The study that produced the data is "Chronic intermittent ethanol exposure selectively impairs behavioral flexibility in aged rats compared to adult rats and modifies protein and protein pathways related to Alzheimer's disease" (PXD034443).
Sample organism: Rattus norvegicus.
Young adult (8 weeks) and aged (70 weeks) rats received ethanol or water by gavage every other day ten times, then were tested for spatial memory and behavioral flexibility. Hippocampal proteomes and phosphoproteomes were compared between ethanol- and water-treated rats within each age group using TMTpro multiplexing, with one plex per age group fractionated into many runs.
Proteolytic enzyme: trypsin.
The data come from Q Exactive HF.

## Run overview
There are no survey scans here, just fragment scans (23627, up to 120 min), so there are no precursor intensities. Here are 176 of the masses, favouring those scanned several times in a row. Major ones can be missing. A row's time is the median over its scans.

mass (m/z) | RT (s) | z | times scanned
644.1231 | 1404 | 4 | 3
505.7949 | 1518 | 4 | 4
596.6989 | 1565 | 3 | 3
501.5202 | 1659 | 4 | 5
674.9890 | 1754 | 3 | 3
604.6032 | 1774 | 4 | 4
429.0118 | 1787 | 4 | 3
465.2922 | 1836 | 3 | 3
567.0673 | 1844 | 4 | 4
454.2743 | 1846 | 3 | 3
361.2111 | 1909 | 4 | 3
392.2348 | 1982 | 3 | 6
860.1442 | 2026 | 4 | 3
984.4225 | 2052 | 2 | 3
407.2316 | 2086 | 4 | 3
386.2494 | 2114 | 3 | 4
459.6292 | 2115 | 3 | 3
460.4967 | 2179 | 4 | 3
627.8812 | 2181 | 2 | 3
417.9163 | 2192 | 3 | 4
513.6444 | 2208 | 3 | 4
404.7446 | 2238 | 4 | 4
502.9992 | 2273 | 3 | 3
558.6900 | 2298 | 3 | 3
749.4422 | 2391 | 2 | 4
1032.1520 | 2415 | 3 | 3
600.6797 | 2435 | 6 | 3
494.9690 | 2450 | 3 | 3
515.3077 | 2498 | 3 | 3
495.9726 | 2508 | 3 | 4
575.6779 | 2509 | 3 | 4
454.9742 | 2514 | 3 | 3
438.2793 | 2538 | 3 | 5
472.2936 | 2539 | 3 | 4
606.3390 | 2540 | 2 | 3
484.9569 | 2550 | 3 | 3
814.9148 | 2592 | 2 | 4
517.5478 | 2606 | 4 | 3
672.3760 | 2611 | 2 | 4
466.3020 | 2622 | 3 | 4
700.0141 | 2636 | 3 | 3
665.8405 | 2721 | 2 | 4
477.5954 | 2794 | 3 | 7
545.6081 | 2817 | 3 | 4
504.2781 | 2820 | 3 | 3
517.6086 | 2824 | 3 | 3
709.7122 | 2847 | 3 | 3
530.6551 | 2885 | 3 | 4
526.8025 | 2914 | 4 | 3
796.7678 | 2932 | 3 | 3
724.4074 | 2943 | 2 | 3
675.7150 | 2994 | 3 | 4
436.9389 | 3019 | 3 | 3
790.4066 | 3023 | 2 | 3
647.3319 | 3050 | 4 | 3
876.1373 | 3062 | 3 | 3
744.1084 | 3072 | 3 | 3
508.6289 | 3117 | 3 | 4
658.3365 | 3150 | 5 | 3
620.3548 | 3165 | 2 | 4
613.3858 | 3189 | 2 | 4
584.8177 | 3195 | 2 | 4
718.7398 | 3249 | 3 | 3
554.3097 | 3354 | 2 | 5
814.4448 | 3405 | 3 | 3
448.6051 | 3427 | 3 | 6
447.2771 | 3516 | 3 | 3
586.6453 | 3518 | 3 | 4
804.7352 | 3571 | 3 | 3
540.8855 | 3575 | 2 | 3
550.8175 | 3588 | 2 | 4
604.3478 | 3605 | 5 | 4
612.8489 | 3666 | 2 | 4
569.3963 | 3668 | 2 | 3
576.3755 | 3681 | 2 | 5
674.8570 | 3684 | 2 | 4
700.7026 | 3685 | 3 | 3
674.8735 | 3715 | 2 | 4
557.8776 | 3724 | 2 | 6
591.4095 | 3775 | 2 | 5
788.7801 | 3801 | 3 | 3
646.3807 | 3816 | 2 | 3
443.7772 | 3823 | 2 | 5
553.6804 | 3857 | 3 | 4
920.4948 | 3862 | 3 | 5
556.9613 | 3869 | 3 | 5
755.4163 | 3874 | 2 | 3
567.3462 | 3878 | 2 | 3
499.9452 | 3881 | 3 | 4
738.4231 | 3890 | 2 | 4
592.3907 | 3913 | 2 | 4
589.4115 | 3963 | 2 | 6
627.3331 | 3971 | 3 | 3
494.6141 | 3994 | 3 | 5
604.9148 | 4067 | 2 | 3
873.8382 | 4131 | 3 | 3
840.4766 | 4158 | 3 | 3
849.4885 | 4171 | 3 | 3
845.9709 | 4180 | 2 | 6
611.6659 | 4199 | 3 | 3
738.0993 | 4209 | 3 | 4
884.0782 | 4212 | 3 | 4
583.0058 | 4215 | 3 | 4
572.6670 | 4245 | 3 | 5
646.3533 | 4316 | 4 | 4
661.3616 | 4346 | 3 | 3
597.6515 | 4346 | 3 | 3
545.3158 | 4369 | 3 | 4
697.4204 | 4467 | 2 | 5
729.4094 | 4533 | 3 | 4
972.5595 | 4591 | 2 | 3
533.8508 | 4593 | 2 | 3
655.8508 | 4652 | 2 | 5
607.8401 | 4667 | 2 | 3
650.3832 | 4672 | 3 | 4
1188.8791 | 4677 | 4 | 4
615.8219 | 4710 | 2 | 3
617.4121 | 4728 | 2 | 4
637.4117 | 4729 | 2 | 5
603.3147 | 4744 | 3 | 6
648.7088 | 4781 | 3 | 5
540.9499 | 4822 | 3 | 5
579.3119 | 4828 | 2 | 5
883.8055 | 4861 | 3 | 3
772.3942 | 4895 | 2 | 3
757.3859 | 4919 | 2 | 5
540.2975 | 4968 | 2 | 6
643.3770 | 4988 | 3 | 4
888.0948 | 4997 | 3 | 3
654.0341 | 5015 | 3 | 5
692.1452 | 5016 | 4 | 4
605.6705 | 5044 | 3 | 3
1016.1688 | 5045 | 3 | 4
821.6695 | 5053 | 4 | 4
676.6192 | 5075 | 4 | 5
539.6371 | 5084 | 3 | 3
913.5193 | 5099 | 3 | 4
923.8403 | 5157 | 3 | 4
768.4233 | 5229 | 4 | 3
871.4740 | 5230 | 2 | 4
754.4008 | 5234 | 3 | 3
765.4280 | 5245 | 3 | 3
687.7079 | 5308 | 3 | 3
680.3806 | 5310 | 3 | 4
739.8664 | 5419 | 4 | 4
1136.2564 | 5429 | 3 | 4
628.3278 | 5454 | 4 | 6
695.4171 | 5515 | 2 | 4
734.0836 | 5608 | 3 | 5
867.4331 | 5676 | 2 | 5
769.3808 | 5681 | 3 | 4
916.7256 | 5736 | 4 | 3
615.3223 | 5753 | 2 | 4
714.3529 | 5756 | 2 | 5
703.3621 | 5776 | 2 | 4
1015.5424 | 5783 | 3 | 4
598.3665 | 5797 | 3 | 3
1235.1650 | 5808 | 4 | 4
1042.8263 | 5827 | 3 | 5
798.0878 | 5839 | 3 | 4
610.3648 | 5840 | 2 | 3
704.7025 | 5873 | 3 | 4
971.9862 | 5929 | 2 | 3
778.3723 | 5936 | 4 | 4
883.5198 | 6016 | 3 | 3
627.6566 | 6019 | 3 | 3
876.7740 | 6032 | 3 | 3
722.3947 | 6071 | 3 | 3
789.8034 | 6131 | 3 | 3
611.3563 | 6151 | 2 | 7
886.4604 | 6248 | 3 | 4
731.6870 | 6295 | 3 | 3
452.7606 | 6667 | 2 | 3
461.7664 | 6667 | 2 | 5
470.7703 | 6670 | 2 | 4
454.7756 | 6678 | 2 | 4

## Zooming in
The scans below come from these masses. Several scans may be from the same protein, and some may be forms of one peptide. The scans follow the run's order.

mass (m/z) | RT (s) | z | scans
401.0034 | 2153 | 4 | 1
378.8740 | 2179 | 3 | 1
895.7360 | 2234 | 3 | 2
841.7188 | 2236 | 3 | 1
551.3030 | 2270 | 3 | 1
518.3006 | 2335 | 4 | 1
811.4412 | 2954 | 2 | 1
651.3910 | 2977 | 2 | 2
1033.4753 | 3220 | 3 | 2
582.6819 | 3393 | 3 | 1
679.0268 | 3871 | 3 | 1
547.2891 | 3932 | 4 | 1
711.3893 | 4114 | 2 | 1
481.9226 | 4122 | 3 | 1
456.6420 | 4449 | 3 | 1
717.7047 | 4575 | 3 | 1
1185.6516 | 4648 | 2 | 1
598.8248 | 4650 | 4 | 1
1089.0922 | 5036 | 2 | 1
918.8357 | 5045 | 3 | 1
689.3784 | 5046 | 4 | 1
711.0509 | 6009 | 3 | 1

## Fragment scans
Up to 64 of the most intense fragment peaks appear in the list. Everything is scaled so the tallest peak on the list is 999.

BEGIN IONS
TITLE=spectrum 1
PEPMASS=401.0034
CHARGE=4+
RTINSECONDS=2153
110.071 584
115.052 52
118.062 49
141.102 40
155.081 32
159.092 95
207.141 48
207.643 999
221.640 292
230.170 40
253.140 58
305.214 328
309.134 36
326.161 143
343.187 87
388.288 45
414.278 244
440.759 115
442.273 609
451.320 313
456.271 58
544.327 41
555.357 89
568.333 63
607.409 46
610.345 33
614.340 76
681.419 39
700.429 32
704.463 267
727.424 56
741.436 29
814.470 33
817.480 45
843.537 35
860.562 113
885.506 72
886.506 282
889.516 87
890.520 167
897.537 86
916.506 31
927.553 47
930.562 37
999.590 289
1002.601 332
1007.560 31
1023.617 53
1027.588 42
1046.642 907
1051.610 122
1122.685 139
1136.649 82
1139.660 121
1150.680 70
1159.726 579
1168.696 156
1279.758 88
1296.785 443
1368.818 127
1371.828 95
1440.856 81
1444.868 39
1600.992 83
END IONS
Fragment annotation: 110.071 (imm(H)) | 155.081 (internal PG) | 159.092 (imm(W)) | 221.640 (b1^2) | 305.214 (intact tag) | 343.187 (internal WR) | 414.278 (a1) | 440.759 (b4-NH3^2) | 442.273 (b1) | 451.320 (y1) | 456.271 (internal LWR) | 555.357 (b2) | 607.409 (y3) | 704.463 (y4) | 741.436 (b3) | 843.537 (y5-NH3) | 860.562 (y5) | 897.537 (b4) | 1023.617 (a6) | 1046.642 (y6) | 1051.610 (b6) | 1122.685 (a7) | 1150.680 (b7) | 1159.726 (y7) | 1600.992 (parent)
Proposed peptide: (+304.21)-HLWRPGVK(+304.21)
Certainty: confident
Source protein: SEC14-like protein 1 (Sec14l1, A6HL08)

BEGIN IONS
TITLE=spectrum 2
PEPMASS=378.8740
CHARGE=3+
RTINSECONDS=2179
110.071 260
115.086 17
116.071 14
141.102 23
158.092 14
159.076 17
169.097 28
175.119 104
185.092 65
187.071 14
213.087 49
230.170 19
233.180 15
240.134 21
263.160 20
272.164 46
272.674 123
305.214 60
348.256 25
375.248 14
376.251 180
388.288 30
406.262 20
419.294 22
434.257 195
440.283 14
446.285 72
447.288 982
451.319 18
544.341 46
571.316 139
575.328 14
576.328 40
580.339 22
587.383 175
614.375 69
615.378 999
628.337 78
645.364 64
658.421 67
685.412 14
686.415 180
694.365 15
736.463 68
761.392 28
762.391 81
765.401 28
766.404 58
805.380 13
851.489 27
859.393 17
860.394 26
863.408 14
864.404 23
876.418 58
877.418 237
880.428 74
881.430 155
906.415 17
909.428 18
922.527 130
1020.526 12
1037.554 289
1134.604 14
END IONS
Fragment annotation: none
Proposed peptide: none found

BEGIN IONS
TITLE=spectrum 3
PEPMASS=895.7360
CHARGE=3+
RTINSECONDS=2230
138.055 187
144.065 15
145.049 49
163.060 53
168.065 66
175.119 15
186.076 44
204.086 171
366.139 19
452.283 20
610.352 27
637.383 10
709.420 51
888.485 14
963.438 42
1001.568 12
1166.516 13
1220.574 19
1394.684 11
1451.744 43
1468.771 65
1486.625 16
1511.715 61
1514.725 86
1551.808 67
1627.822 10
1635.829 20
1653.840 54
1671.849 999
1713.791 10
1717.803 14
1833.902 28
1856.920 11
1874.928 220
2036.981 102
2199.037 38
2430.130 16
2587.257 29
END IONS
Fragment annotation: 138.055 (ox HexNAc fragment) | 144.065 (ox HexNAc fragment) | 168.065 (ox HexNAc-2H2O) | 175.119 (y1) | 186.076 (ox HexNAc-H2O) | 204.086 (ox HexNAc) | 366.139 (ox HexHexNAc) | 452.283 (b1) | 610.352 (b3) | 709.420 (b4) | 1468.771 (Y0) | 1671.849 (Y1) | 1874.928 (Y2) | 2036.981 (Y3) | 2199.037 (Y4)
Proposed peptide: (+304.21)-FGTVPN(+1216.42)GSTER
Certainty: fairly confident
Source protein: Glutamate receptor ionotropic, NMDA 2A (Grin2a, Q00959) (or a close relative)

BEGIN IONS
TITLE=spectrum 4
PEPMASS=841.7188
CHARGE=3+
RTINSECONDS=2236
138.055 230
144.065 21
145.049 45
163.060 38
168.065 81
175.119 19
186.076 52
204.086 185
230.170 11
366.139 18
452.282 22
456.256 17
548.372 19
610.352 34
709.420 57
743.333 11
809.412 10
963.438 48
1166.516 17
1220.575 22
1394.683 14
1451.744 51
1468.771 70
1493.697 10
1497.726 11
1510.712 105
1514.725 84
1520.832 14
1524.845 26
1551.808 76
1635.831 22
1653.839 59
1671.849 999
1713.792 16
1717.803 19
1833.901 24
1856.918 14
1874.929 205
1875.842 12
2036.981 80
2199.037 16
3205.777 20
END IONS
Fragment annotation: 138.055 (ox HexNAc fragment) | 144.065 (ox HexNAc fragment) | 168.065 (ox HexNAc-2H2O) | 175.119 (y1) | 186.076 (ox HexNAc-H2O) | 204.086 (ox HexNAc) | 366.139 (ox HexHexNAc) | 452.282 (b1) | 610.352 (b3) | 709.420 (b4) | 743.333 (y7-NH3) | 1468.771 (Y0) | 1671.849 (Y1) | 1874.929 (Y2) | 2036.981 (Y3) | 2199.037 (Y4)
Proposed peptide: (+304.21)-FGTVPN(+1054.37)GSTER
Certainty: fairly confident
Source protein: Glutamate receptor ionotropic, NMDA 2A (Grin2a, Q00959) (or a close relative)

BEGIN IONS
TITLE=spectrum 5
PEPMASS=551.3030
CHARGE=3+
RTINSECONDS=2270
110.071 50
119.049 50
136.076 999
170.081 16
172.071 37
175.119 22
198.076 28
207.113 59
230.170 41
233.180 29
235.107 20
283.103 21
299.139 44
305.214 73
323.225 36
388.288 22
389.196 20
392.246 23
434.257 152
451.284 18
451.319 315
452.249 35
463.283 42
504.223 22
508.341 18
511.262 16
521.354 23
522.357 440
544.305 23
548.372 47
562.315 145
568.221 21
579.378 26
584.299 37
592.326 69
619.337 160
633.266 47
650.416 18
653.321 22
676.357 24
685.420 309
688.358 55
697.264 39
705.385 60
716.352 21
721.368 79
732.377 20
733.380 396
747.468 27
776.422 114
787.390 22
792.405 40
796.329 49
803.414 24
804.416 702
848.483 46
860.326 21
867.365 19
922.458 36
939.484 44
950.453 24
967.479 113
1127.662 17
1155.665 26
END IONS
Fragment annotation: 136.076 (imm(Y)) | 172.071 (internal GN) | 207.113 (internal AY-CO) | 235.107 (internal AY) | 305.214 (intact tag) | 434.257 (b1) | 451.319 (y1) | 522.357 (y2) | 544.305 (b2-H2O) | 562.315 (b2) | 619.337 (b3) | 685.420 (y3) | 705.385 (a4) | 716.352 (b4-NH3) | 733.380 (b4) | 776.422 (a5) | 787.390 (b5-NH3) | 804.416 (b5) | 848.483 (y4) | 939.484 (a6) | 950.453 (b6-NH3) | 967.479 (b6)
Proposed peptide: (+304.21)-EQGNAYYAK(+304.21)
Certainty: confident
Source protein: DnaJ homolog subfamily C member 7 (Dnajc7, A0A0G2K435)

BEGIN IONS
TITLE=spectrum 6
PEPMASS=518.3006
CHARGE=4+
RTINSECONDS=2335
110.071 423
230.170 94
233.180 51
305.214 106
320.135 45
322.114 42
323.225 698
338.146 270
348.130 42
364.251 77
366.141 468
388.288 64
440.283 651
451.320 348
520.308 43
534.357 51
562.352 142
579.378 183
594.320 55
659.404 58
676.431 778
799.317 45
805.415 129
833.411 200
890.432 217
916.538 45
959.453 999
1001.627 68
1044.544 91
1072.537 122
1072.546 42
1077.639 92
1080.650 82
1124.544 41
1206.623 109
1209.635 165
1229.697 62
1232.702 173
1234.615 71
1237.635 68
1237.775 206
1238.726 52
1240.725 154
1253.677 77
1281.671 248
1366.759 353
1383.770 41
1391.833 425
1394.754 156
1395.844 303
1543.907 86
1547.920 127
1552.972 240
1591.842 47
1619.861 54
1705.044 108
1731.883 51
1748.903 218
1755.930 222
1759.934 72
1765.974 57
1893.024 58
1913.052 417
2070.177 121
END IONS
Fragment annotation: 305.214 (intact tag) | 451.320 (y1) | 520.308 (y6^2) | 562.352 (y2-NH3) | 579.378 (y2) | 659.404 (y3-NH3) | 676.431 (y3) | 1253.677 (a8) | 1281.671 (b8) | 1366.759 (a9) | 1394.754 (b9) | 1619.861 (b11) | 2070.177 (parent)
Proposed peptide: (+304.21)-EAIQRELDLPQK(+304.21) + a sodium ion in place of a proton (+21.982 Da) (site open)
Certainty: tentative
Source protein: Activity-regulated cytoskeleton-associated protein (Arc, Q63053), if the peptide is right

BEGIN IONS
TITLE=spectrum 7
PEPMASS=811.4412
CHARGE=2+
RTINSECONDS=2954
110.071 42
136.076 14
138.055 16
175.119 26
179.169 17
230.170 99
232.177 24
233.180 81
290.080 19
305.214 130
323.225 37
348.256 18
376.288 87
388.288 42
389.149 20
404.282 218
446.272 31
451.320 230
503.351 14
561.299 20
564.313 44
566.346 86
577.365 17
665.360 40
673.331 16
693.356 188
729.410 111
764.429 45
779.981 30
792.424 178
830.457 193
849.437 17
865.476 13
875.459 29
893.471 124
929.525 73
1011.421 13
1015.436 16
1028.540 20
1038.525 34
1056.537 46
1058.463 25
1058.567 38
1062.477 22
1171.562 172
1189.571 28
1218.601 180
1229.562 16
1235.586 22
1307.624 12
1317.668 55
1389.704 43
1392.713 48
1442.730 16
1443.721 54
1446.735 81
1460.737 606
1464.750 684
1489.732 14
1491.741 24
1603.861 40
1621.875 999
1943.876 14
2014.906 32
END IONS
Fragment annotation: 136.076 (imm(Y)) | 305.214 (intact tag) | 376.288 (a1) | 389.149 (internal C(+57.02)EV) | 404.282 (b1) | 451.320 (y1) | 564.313 (b2) | 566.346 (y2) | 665.360 (a3) | 693.356 (b3) | 729.410 (y3) | 764.429 (a4) | 792.424 (b4) | 830.457 (y4) | 865.476 (a5) | 875.459 (b5-H2O) | 893.471 (b5) | 929.525 (y5) | 1028.540 (a6) | 1038.525 (b6-H2O) | 1056.537 (b6) | 1058.567 (y6) | 1171.562 (b7) | 1218.601 (y7) | 1621.875 (parent)
Proposed peptide: (+304.21)-VC(+57.02)EVTYDK(+304.21)
Certainty: confident
Source protein: Protein tyrosine phosphatase type IVA 3 (Ptp4a3, A0A8I5Y855)

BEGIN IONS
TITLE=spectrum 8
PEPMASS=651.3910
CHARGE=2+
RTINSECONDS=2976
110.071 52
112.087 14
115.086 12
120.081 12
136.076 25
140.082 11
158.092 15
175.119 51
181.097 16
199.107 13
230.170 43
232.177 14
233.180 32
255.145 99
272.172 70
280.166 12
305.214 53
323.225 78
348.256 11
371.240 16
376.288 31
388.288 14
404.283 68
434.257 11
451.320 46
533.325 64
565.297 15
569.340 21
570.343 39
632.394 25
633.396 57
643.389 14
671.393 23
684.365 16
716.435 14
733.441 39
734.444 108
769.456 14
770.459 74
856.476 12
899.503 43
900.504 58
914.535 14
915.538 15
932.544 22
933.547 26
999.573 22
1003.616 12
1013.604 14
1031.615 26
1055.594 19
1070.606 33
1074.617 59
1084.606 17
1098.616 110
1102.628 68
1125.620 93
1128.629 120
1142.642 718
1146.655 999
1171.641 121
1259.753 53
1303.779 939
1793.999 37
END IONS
Fragment annotation: 112.087 (imm(R-NH3)) | 158.092 (y1-NH3) | 175.119 (y1) | 255.145 (y2-NH3) | 272.172 (y2) | 305.214 (intact tag) | 371.240 (y3) | 376.288 (a1) | 404.283 (b1) | 533.325 (b2) | 569.340 (y5) | 632.394 (b3) | 733.441 (b4) | 769.456 (y7)
Proposed peptide: (+304.21)-VEVTPTVPR
Certainty: fairly confident
Source protein: Hyccin PI4KA lipid kinase complex subunit 2 (Hycc2, A0ABK0LQQ4)

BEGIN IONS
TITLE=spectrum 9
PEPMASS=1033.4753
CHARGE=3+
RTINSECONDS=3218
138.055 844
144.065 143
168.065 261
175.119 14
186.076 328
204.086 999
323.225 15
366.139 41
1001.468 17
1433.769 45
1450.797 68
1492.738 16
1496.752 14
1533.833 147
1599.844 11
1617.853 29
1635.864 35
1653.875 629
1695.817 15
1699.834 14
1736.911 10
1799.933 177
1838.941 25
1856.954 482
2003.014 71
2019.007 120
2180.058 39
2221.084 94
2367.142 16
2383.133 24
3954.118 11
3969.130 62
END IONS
Fragment annotation: none
Proposed peptide: unassigned

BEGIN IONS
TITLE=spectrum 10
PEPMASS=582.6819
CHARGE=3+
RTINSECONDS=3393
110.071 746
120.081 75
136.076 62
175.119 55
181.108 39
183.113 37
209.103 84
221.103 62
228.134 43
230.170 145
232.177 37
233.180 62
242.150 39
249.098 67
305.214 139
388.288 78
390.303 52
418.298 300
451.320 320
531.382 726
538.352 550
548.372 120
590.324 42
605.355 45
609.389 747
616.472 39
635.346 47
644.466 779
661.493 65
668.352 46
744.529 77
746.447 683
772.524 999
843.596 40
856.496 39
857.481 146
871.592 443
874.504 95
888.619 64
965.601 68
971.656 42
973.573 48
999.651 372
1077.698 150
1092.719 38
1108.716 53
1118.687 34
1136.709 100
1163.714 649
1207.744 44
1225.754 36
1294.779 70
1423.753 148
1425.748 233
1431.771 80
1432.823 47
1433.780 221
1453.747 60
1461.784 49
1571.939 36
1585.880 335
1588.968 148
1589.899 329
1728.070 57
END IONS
Fragment annotation: 120.081 (imm(F)) | 175.119 (y1) | 305.214 (intact tag) | 668.352 (y5) | 965.601 (b3) | 1207.744 (b5-H2O) | 1225.754 (b5)
Proposed peptide: (+304.21)-K(+304.21)NNIFAQFR
Certainty: fairly confident
Source protein: Exocyst complex component 6 (Exoc6, O54923)

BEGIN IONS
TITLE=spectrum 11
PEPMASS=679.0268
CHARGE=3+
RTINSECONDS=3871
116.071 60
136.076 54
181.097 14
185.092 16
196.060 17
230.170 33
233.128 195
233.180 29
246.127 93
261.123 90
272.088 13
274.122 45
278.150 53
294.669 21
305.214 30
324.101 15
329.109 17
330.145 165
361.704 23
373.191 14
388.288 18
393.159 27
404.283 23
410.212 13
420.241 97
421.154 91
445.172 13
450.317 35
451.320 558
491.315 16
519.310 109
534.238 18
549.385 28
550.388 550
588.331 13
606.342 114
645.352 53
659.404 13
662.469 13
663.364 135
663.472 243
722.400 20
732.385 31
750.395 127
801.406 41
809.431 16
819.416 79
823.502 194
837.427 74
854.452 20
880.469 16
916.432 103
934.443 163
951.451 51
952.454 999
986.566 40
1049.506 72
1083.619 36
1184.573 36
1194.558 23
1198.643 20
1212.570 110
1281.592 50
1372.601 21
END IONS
Fragment annotation: 136.076 (imm(Y)) | 233.128 (internal PY-CO) | 246.127 (internal C(+57.02)L-CO) | 261.123 (internal PY) | 274.122 (internal C(+57.02)L) | 305.214 (intact tag) | 324.101 (internal YC(+57.02)) | 373.191 (internal C(+57.02)LV) | 420.241 (b1) | 421.154 (internal PYC(+57.02)) | 451.320 (y1) | 491.315 (a2) | 519.310 (b2) | 534.238 (internal PYC(+57.02)L) | 550.388 (y2) | 588.331 (b3-H2O) | 606.342 (b3) | 645.352 (b4-H2O) | 663.364 (b4) | 663.472 (y3) | 722.400 (a5) | 732.385 (b5-H2O) | 750.395 (b5) | 809.431 (a6) | 819.416 (b6-H2O) | 823.502 (y4) | 837.427 (b6) | 934.443 (b7-H2O) | 952.454 (b7) | 986.566 (y5) | 1049.506 (b8) | 1083.619 (y6) | 1184.573 (a9) | 1194.558 (b9-H2O) | 1198.643 (y7) | 1212.570 (b9) | 1372.601 (b10)
Proposed peptide: (+304.21)-DVSGSSDPYC(+57.02)LVK(+304.21)
Certainty: confident
Source protein: RAS protein activator like 1 (Rasal1, D3ZHY9)

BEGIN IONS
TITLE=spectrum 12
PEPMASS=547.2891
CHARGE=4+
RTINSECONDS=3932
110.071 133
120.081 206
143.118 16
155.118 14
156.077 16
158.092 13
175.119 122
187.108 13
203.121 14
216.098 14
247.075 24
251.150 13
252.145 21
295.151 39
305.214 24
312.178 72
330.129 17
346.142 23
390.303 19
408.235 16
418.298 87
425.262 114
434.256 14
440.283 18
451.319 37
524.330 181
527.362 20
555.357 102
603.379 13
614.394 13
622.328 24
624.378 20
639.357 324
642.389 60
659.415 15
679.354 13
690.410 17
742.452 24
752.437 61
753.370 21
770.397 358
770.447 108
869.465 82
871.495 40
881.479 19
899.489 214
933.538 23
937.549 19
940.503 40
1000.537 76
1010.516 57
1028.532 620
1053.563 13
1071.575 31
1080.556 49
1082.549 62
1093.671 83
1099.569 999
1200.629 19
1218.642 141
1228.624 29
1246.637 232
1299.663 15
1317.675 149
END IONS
Fragment annotation: 110.071 (imm(H)) | 120.081 (imm(F)) | 158.092 (y1-NH3) | 175.119 (y1) | 216.098 (internal SQ) | 247.075 (internal MD) | 251.150 (internal LH) | 295.151 (y2-NH3) | 305.214 (intact tag) | 312.178 (y2) | 330.129 (internal EEA) | 346.142 (internal VMD) | 390.303 (a1) | 408.235 (y3-NH3) | 418.298 (b1) | 425.262 (y3) | 524.330 (y4) | 527.362 (a2) | 555.357 (b2) | 614.394 (a3) | 622.328 (y5-NH3) | 624.378 (b3-H2O) | 639.357 (y5) | 642.389 (b3) | 742.452 (a4) | 752.437 (b4-H2O) | 753.370 (y6-NH3) | 770.397 (y6) | 770.447 (b4) | 869.465 (y7) | 871.495 (a5) | 881.479 (b5-H2O) | 899.489 (b5) | 940.503 (y8) | 1000.537 (a6) | 1010.516 (b6-H2O) | 1028.532 (b6) | 1071.575 (a7) | 1082.549 (b7-NH3) | 1099.569 (b7) | 1218.642 (a8) | 1228.624 (b8-H2O) | 1246.637 (b8) | 1299.663 (b9-H2O) | 1317.675 (b9)
Proposed peptide: (+304.21)-IHSQEEAFAVMDVLHR
Certainty: confident
Source protein: Pyridoxal kinase (Pdxk, O35331)

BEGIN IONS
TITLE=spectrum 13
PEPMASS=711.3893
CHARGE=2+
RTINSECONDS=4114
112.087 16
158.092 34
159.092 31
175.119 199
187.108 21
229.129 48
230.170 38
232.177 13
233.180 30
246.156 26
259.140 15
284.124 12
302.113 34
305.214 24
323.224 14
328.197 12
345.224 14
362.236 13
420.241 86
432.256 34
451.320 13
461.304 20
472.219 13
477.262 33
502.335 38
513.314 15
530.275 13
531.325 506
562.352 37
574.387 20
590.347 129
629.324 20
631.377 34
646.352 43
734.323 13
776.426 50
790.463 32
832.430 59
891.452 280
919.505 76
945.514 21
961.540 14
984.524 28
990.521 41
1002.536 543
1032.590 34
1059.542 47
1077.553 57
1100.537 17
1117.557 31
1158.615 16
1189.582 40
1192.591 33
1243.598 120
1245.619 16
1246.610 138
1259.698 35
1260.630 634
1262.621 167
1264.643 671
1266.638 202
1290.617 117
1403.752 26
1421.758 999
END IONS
Fragment annotation: 112.087 (imm(R-NH3)) | 158.092 (y1-NH3) | 159.092 (imm(W)) | 175.119 (y1) | 229.129 (y2-NH3) | 246.156 (y2) | 305.214 (intact tag) | 328.197 (y3-NH3) | 345.224 (y3) | 420.241 (b1) | 432.256 (y4) | 472.219 (internal GIWD) | 477.262 (b2) | 513.314 (y5-H2O) | 531.325 (y5) | 562.352 (a3) | 590.347 (b3) | 629.324 (y6-NH3) | 646.352 (y6) | 776.426 (b4) | 832.430 (y7) | 891.452 (b5) | 945.514 (y8) | 984.524 (y9-H2O) | 990.521 (b6) | 1002.536 (y9) | 1059.542 (b7-H2O) | 1077.553 (b7) | 1158.615 (b8-H2O)
Proposed peptide: (+304.21)-DGIWDVSVAR
Certainty: confident
Source protein: WD repeat-containing protein 37 (Wdr37, A0ABK0LE87)

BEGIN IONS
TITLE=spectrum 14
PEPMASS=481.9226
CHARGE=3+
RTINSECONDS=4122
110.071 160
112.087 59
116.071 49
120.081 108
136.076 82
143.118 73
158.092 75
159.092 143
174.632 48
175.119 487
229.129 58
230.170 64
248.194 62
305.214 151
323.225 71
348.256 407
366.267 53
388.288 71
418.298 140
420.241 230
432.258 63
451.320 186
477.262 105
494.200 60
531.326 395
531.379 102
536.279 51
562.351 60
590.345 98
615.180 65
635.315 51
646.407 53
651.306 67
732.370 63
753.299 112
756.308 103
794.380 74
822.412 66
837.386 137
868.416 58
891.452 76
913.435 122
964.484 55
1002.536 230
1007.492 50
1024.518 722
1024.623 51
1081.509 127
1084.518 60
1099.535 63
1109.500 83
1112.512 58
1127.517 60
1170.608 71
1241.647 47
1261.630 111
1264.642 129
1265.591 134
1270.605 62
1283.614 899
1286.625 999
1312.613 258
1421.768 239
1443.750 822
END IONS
Relative to scan 13, the neutral mass is about 21.98 Da heavier. Shared peaks include that scan's b1, b2, b3, y1, y4 and y5. Moved by the same mass: that scan's b5 to 913.435, b7 to 1099.535, y9 to 1024.518.
Fragment annotation: 112.087 (imm(R-NH3)) | 158.092 (y1-NH3) | 159.092 (imm(W)) | 175.119 (y1) | 229.129 (y2-NH3) | 305.214 (intact tag) | 420.241 (b1) | 432.258 (y4) | 477.262 (b2) | 494.200 (internal GIWD(+21.98)) | 531.326 (y5) | 562.351 (a3) | 590.345 (b3) | 651.306 (y6-NH3) | 837.386 (y7-NH3) | 913.435 (b5) | 1007.492 (y9-NH3) | 1024.518 (y9) | 1099.535 (b7) | 1443.750 (parent)
Proposed peptide: (+304.21)-DGIWDVSVAR plus a sodium ion in place of a proton (+21.982 Da), site not determined
Certainty: fairly confident
Source protein: WD repeat-containing protein 37 (Wdr37, A0ABK0LE87)

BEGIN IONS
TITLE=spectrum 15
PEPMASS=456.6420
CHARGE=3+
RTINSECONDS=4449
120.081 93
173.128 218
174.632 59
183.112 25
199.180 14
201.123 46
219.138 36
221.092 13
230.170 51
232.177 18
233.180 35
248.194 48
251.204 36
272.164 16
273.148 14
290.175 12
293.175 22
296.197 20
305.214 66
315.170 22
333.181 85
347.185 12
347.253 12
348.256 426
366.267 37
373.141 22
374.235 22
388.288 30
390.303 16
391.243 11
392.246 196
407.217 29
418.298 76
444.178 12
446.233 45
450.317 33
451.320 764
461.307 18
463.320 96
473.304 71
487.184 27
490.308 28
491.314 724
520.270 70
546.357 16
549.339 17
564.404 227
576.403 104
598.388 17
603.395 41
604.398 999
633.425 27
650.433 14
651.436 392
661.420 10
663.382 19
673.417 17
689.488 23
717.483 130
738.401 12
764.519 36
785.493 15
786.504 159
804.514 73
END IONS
Fragment annotation: 173.128 (internal IS-CO) | 183.112 (internal IS-H2O) | 201.123 (internal IS) | 305.214 (intact tag) | 392.246 (b1) | 451.320 (y1) | 463.320 (a2) | 473.304 (b2-H2O) | 491.314 (b2) | 564.404 (y2) | 576.403 (a3) | 604.398 (b3) | 633.425 (y3-H2O) | 651.436 (y3) | 689.488 (a4) | 717.483 (b4) | 764.519 (y4) | 786.504 (b5-H2O) | 804.514 (b5)
Proposed peptide: (+304.21)-SVLISLK(+304.21)
Certainty: fairly confident
Other candidates: (+304.21)-SVIISIK(+304.21) - doubtful
Leucine and isoleucine cannot be told apart here.
Source protein: Clathrin light chain A (Clta, P08081)

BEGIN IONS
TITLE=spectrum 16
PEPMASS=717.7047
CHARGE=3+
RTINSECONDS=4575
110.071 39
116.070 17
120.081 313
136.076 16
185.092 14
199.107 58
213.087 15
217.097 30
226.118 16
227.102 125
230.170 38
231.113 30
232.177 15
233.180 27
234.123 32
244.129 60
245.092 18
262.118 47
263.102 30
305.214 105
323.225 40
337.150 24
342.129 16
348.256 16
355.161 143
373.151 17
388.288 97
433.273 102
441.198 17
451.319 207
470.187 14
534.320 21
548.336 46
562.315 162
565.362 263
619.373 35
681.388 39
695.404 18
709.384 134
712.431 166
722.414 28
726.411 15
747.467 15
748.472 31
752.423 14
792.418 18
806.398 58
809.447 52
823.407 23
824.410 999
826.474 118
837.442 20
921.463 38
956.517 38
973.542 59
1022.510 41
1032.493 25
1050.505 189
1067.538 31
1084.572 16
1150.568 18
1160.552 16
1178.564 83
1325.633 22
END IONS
Fragment annotation: 120.081 (imm(F)) | 185.092 (internal DP-CO) | 199.107 (internal PE-CO) | 213.087 (internal DP) | 227.102 (internal PE) | 234.123 (internal FN-CO) | 262.118 (internal FN) | 263.102 (internal FD) | 305.214 (intact tag) | 337.150 (internal PEQ-H2O) | 342.129 (internal DPE) | 355.161 (internal PEQ) | 433.273 (b1) | 451.319 (y1) | 470.187 (internal DPEQ) | 534.320 (a2) | 548.336 (y2-NH3) | 562.315 (b2) | 565.362 (y2) | 681.388 (a3) | 695.404 (y3-NH3) | 709.384 (b3) | 712.431 (y3) | 806.398 (b4-H2O) | 809.447 (y4-NH3) | 824.410 (b4) | 826.474 (y4) | 921.463 (b5) | 956.517 (y5-NH3) | 973.542 (y5) | 1022.510 (a6) | 1032.493 (b6-H2O) | 1050.505 (b6) | 1084.572 (y6-NH3) | 1150.568 (a7) | 1160.552 (b7-H2O) | 1178.564 (b7) | 1325.633 (b8)
Proposed peptide: (+304.21)-QEFDPEQFNFNK(+304.21)
Certainty: confident
Source protein: GDP-D-glucose phosphorylase 1 (Gdpgp1, A0A8I5Y6P3)

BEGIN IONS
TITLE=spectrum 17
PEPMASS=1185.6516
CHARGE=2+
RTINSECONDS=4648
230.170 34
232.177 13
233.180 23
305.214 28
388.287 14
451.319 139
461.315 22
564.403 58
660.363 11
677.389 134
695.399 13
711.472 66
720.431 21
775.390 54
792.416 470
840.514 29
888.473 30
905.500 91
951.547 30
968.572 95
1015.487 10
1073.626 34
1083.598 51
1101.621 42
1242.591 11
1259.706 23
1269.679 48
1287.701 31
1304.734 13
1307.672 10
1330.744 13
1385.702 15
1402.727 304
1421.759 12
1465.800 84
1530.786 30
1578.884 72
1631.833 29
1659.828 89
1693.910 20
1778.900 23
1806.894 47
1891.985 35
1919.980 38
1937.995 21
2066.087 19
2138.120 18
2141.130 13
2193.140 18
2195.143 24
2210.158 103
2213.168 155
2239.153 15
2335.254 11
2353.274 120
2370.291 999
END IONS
Fragment annotation: 305.214 (intact tag) | 451.319 (y1) | 461.315 (b1) | 564.403 (y2) | 660.363 (b3-NH3) | 677.389 (b3) | 711.472 (y3) | 775.390 (b4-NH3) | 792.416 (b4) | 840.514 (y4) | 888.473 (b5-NH3) | 905.500 (b5) | 951.547 (y5-NH3) | 968.572 (y5) | 1073.626 (a7) | 1083.598 (y6) | 1101.621 (b7) | 1259.706 (a8) | 1269.679 (y7) | 1287.701 (b8) | 1385.702 (b9-NH3) | 1402.727 (b9) | 1465.800 (y9) | 1530.786 (b10) | 1578.884 (y10) | 1631.833 (a11) | 1659.828 (b11) | 1693.910 (y11) | 1778.900 (a12) | 1806.894 (b12) | 1891.985 (y13-H2O) | 1919.980 (b13) | 2370.291 (parent)
Proposed peptide: (+304.21)-RTDDIPVWDQEFLK(+304.21)
Certainty: confident
Source protein: S-phase kinase-associated protein 1 (Skp1, Q6PEC4)

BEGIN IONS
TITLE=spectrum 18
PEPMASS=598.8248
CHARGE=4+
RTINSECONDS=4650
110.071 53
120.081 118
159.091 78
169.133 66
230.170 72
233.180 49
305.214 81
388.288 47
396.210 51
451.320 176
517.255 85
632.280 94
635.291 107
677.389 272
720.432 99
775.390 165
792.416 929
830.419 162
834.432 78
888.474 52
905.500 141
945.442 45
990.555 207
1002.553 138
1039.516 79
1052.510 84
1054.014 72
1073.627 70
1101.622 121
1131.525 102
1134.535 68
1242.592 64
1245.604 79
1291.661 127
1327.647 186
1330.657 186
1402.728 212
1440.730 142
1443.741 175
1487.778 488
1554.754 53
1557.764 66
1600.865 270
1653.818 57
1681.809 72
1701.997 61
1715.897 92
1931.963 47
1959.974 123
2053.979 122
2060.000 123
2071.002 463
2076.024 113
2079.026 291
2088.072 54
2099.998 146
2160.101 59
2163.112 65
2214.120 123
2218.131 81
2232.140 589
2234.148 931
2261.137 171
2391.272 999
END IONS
Relative to scan 17, this peptide measures about 21.98 Da heavier. Shared peaks include scan 17's b3, b4, b5, b7, b9 and y1. Shifted by that mass: that scan's b11 to 1681.809, y5 to 990.555, y7 to 1291.661, y9 to 1487.778, y10 to 1600.865.
Fragment annotation: 120.081 (imm(F)) | 159.091 (imm(W)) | 305.214 (intact tag) | 451.320 (y1) | 677.389 (b3) | 775.390 (b4-NH3) | 792.416 (b4) | 888.474 (b5-NH3) | 905.500 (b5) | 990.555 (y5) | 1002.553 (b6) | 1073.627 (a7) | 1101.622 (b7) | 1291.661 (y7) | 1402.728 (b9) | 1487.778 (y9) | 1600.865 (y10) | 1653.818 (a11) | 1681.809 (b11) | 1715.897 (y11) | 1931.963 (y13)
Proposed peptide: (+304.21)-RTDDIPVWDQEFLK(+304.21) + a sodium ion in place of a proton (+21.982 Da) (site open)
Certainty: fairly confident
Source protein: S-phase kinase-associated protein 1 (Skp1, Q6PEC4)

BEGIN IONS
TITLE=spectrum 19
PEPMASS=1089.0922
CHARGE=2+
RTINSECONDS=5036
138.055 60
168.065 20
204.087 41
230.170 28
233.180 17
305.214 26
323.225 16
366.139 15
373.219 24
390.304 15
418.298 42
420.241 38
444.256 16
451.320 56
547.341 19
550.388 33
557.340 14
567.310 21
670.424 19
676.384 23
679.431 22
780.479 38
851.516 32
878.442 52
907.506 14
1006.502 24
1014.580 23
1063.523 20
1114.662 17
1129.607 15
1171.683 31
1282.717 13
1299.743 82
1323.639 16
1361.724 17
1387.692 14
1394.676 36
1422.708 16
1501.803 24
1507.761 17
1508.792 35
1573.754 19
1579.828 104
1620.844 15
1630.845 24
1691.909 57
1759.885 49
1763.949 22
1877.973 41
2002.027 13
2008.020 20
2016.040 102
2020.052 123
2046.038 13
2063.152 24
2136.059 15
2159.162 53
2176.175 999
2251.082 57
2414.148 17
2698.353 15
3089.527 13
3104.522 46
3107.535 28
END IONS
Fragment annotation: 305.214 (intact tag) | 373.219 (y3) | 390.304 (a1) | 418.298 (b1) | 444.256 (y4) | 547.341 (b2) | 557.340 (y5) | 670.424 (y6) | 676.384 (b3) | 878.442 (b5) | 1006.502 (b6) | 1063.523 (b7) | 1114.662 (y10) | 1171.683 (y11) | 1282.717 (y12-NH3) | 1299.743 (y12) | 1323.639 (b9) | 1394.676 (b10) | 1501.803 (y14) | 1507.761 (b11) | 1620.844 (b12) | 1630.845 (y15) | 1759.885 (y16)
Proposed peptide: (+304.21)-IEESDQGPYAIILAPTR
Certainty: confident
Source protein: Probable ATP-dependent RNA helicase DDX23 (Ddx23, A6KC96)

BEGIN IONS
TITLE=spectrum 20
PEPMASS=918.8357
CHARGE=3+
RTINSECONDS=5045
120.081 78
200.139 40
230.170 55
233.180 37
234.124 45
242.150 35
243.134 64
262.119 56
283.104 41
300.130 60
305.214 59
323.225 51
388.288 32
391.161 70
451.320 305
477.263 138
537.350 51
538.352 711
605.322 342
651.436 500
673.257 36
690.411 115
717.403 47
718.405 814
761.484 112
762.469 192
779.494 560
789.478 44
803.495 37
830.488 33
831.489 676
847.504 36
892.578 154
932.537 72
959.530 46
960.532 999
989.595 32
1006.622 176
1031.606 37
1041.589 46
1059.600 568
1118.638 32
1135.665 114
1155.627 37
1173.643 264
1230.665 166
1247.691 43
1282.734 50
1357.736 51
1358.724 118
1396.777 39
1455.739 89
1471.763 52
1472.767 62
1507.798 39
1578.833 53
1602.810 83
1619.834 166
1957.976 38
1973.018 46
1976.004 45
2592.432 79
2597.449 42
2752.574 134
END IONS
Fragment annotation: 120.081 (imm(F)) | 234.124 (internal NF-CO) | 242.150 (internal QI) | 243.134 (internal LE) | 262.119 (internal NF) | 300.130 (internal NGQ) | 305.214 (intact tag) | 391.161 (internal NFE) | 451.320 (y1) | 477.263 (b2) | 538.352 (y2) | 605.322 (b3) | 651.436 (y3) | 690.411 (a4) | 718.405 (b4) | 761.484 (y4-H2O) | 762.469 (y4-NH3) | 779.494 (y4) | 803.495 (a5) | 831.489 (b5) | 892.578 (y5) | 932.537 (a6) | 960.532 (b6) | 989.595 (y6-NH3) | 1006.622 (y6) | 1031.606 (a7) | 1041.589 (b7-H2O) | 1059.600 (b7) | 1118.638 (y7-NH3) | 1135.665 (y7) | 1155.627 (b8-H2O) | 1173.643 (b8) | 1230.665 (b9) | 1282.734 (y8) | 1358.724 (b10) | 1396.777 (y9) | 1455.739 (b11-NH3) | 1472.767 (b11) | 1507.798 (y10-NH3) | 1602.810 (b12-NH3) | 1619.834 (b12) | 1976.004 (b15)
Proposed peptide: (+304.21)-GDQILEVNGQNFENIQLSK(+304.21)
Certainty: confident
Source protein: Rap guanine nucleotide exchange factor 2 (Rapgef2, F1M386)

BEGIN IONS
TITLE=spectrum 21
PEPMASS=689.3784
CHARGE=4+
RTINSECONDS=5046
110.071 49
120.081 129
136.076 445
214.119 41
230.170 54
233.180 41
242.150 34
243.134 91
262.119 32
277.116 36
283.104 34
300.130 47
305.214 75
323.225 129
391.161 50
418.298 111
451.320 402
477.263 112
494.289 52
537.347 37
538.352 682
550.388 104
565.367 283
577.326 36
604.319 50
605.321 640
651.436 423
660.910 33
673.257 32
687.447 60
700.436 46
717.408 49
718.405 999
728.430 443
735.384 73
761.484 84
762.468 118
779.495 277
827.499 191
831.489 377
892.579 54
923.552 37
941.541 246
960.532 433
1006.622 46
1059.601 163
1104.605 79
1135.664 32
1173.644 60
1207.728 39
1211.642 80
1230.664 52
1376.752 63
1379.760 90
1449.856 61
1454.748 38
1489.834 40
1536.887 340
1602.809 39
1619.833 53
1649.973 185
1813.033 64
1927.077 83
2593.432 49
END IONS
Same neutral mass as scan 20, at another charge and at about the same time. Recurring here: that scan's b12, y1, y2, y3, y4, y5, y6 and y7.
Fragment annotation: 120.081 (imm(F)) | 214.119 (internal VN) | 242.150 (internal QI) | 243.134 (internal LE) | 262.119 (internal NF) | 277.116 (internal FE) | 300.130 (internal NGQ) | 305.214 (intact tag) | 391.161 (internal NFE) | 451.320 (y1) | 477.263 (b2) | 538.352 (y2) | 577.326 (a3) | 605.321 (b3) | 651.436 (y3) | 718.405 (b4) | 761.484 (y4-H2O) | 762.468 (y4-NH3) | 779.495 (y4) | 831.489 (b5) | 892.579 (y5) | 960.532 (b6) | 1006.622 (y6) | 1059.601 (b7) | 1135.664 (y7) | 1173.644 (b8) | 1230.664 (b9) | 1379.760 (y9-NH3) | 1454.748 (b11-H2O) | 1602.809 (b12-NH3) | 1619.833 (b12)
Proposed peptide: (+304.21)-GDQILEVNGQNFENIQLSK(+304.21)
Certainty: confident
Source protein: Rap guanine nucleotide exchange factor 2 (Rapgef2, F1M386)

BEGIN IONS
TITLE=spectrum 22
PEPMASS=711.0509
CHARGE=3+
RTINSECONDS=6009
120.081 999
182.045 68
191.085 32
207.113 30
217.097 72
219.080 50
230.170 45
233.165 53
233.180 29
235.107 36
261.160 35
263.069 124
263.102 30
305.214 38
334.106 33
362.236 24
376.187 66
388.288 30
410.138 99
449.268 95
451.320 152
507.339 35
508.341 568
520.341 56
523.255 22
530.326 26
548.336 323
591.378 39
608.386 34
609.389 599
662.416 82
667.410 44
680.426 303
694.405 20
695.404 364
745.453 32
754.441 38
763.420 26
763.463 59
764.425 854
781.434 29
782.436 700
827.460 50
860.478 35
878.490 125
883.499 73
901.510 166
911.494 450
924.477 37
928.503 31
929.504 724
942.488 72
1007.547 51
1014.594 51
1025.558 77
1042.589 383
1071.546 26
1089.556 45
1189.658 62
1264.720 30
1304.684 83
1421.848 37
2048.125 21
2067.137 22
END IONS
Fragment annotation: 120.081 (imm(F)) | 191.085 (internal M(+15.99)A-CO) | 207.113 (internal FS-CO) | 217.097 (internal FS-H2O) | 219.080 (internal M(+15.99)A) | 233.165 (internal FL-CO) | 235.107 (internal FS) | 261.160 (internal FL) | 263.069 (internal DM(+15.99)) | 263.102 (internal FD) | 305.214 (intact tag) | 334.106 (internal DM(+15.99)A) | 362.236 (b1) | 376.187 (internal LFD) | 410.138 (internal FDM(+15.99)) | 449.268 (b2) | 451.320 (y1) | 508.341 (y2) | 520.341 (a3) | 523.255 (internal FLFD) | 530.326 (b3-H2O) | 548.336 (b3) | 591.378 (y3-H2O) | 609.389 (y3) | 662.416 (y4-H2O) | 667.410 (a4) | 680.426 (y4) | 695.404 (b4) | 754.441 (a5) | 763.463 (y5-CH4SO) | 764.425 (b5-H2O) | 782.436 (b5) | 827.460 (y5) | 878.490 (y6-CH4SO) | 901.510 (a6) | 911.494 (b6-H2O) | 924.477 (y6-H2O) | 929.504 (b6) | 942.488 (y6) | 1014.594 (a7) | 1025.558 (y7-CH4SO) | 1042.589 (b7) | 1071.546 (y7-H2O) | 1089.556 (y7) | 1189.658 (b8) | 1304.684 (b9)
Proposed peptide: (+304.21)-GSVFSFLFDM(+15.99)ATGK(+304.21)
Certainty: confident
Source protein: WD repeat domain 13 (Wdr13, G3V6Q3)

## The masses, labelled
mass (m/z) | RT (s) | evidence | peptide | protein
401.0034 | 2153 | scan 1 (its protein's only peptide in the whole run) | (+304.21)-HLWRPGVK(+304.21) | Sec14l1 (rests on one peptide)
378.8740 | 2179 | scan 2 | not assigned | -
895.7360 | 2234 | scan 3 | (+304.21)-FGTVPN(+1216.42)GSTER | Grin2a (or a close relative)
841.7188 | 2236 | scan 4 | (+304.21)-FGTVPN(+1054.37)GSTER | Grin2a (or a close relative)
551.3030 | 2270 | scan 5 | (+304.21)-EQGNAYYAK(+304.21) | Dnajc7
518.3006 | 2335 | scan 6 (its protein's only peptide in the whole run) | (+304.21)-EAIQRELDLPQK(+304.21) plus a sodium ion in place of a proton (+21.982 Da), site not determined (only a guess) | Arc, if the peptide is right (rests on one peptide)
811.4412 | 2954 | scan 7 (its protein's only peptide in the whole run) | (+304.21)-VC(+57.02)EVTYDK(+304.21) | Ptp4a3 (rests on one peptide)
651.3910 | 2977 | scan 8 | (+304.21)-VEVTPTVPR | Hycc2
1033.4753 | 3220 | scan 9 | not assigned | -
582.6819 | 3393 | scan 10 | (+304.21)-K(+304.21)NNIFAQFR | Exoc6
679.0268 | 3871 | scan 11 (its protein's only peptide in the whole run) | (+304.21)-DVSGSSDPYC(+57.02)LVK(+304.21) | Rasal1 (rests on one peptide)
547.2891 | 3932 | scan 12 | (+304.21)-IHSQEEAFAVMDVLHR | Pdxk
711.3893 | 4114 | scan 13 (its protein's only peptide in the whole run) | (+304.21)-DGIWDVSVAR | Wdr37 (rests on one peptide)
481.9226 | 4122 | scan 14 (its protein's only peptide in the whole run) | (+304.21)-DGIWDVSVAR, carrying a sodium ion in place of a proton (+21.982 Da) at an undetermined site | Wdr37 (rests on one peptide)
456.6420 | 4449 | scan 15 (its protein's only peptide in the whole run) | (+304.21)-SVLISLK(+304.21) | Clta (rests on one peptide)
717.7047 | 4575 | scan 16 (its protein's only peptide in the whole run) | (+304.21)-QEFDPEQFNFNK(+304.21) | Gdpgp1 (rests on one peptide)
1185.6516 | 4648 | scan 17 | (+304.21)-RTDDIPVWDQEFLK(+304.21) | Skp1
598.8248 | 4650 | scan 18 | (+304.21)-RTDDIPVWDQEFLK(+304.21) and a sodium ion in place of a proton (+21.982 Da), position not fixed by the fragments | Skp1
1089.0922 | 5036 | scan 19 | (+304.21)-IEESDQGPYAIILAPTR | Ddx23
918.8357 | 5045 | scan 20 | (+304.21)-GDQILEVNGQNFENIQLSK(+304.21) | Rapgef2
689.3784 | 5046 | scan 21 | (+304.21)-GDQILEVNGQNFENIQLSK(+304.21) | Rapgef2
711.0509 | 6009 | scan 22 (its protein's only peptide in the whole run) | (+304.21)-GSVFSFLFDM(+15.99)ATGK(+304.21) | Wdr13 (rests on one peptide)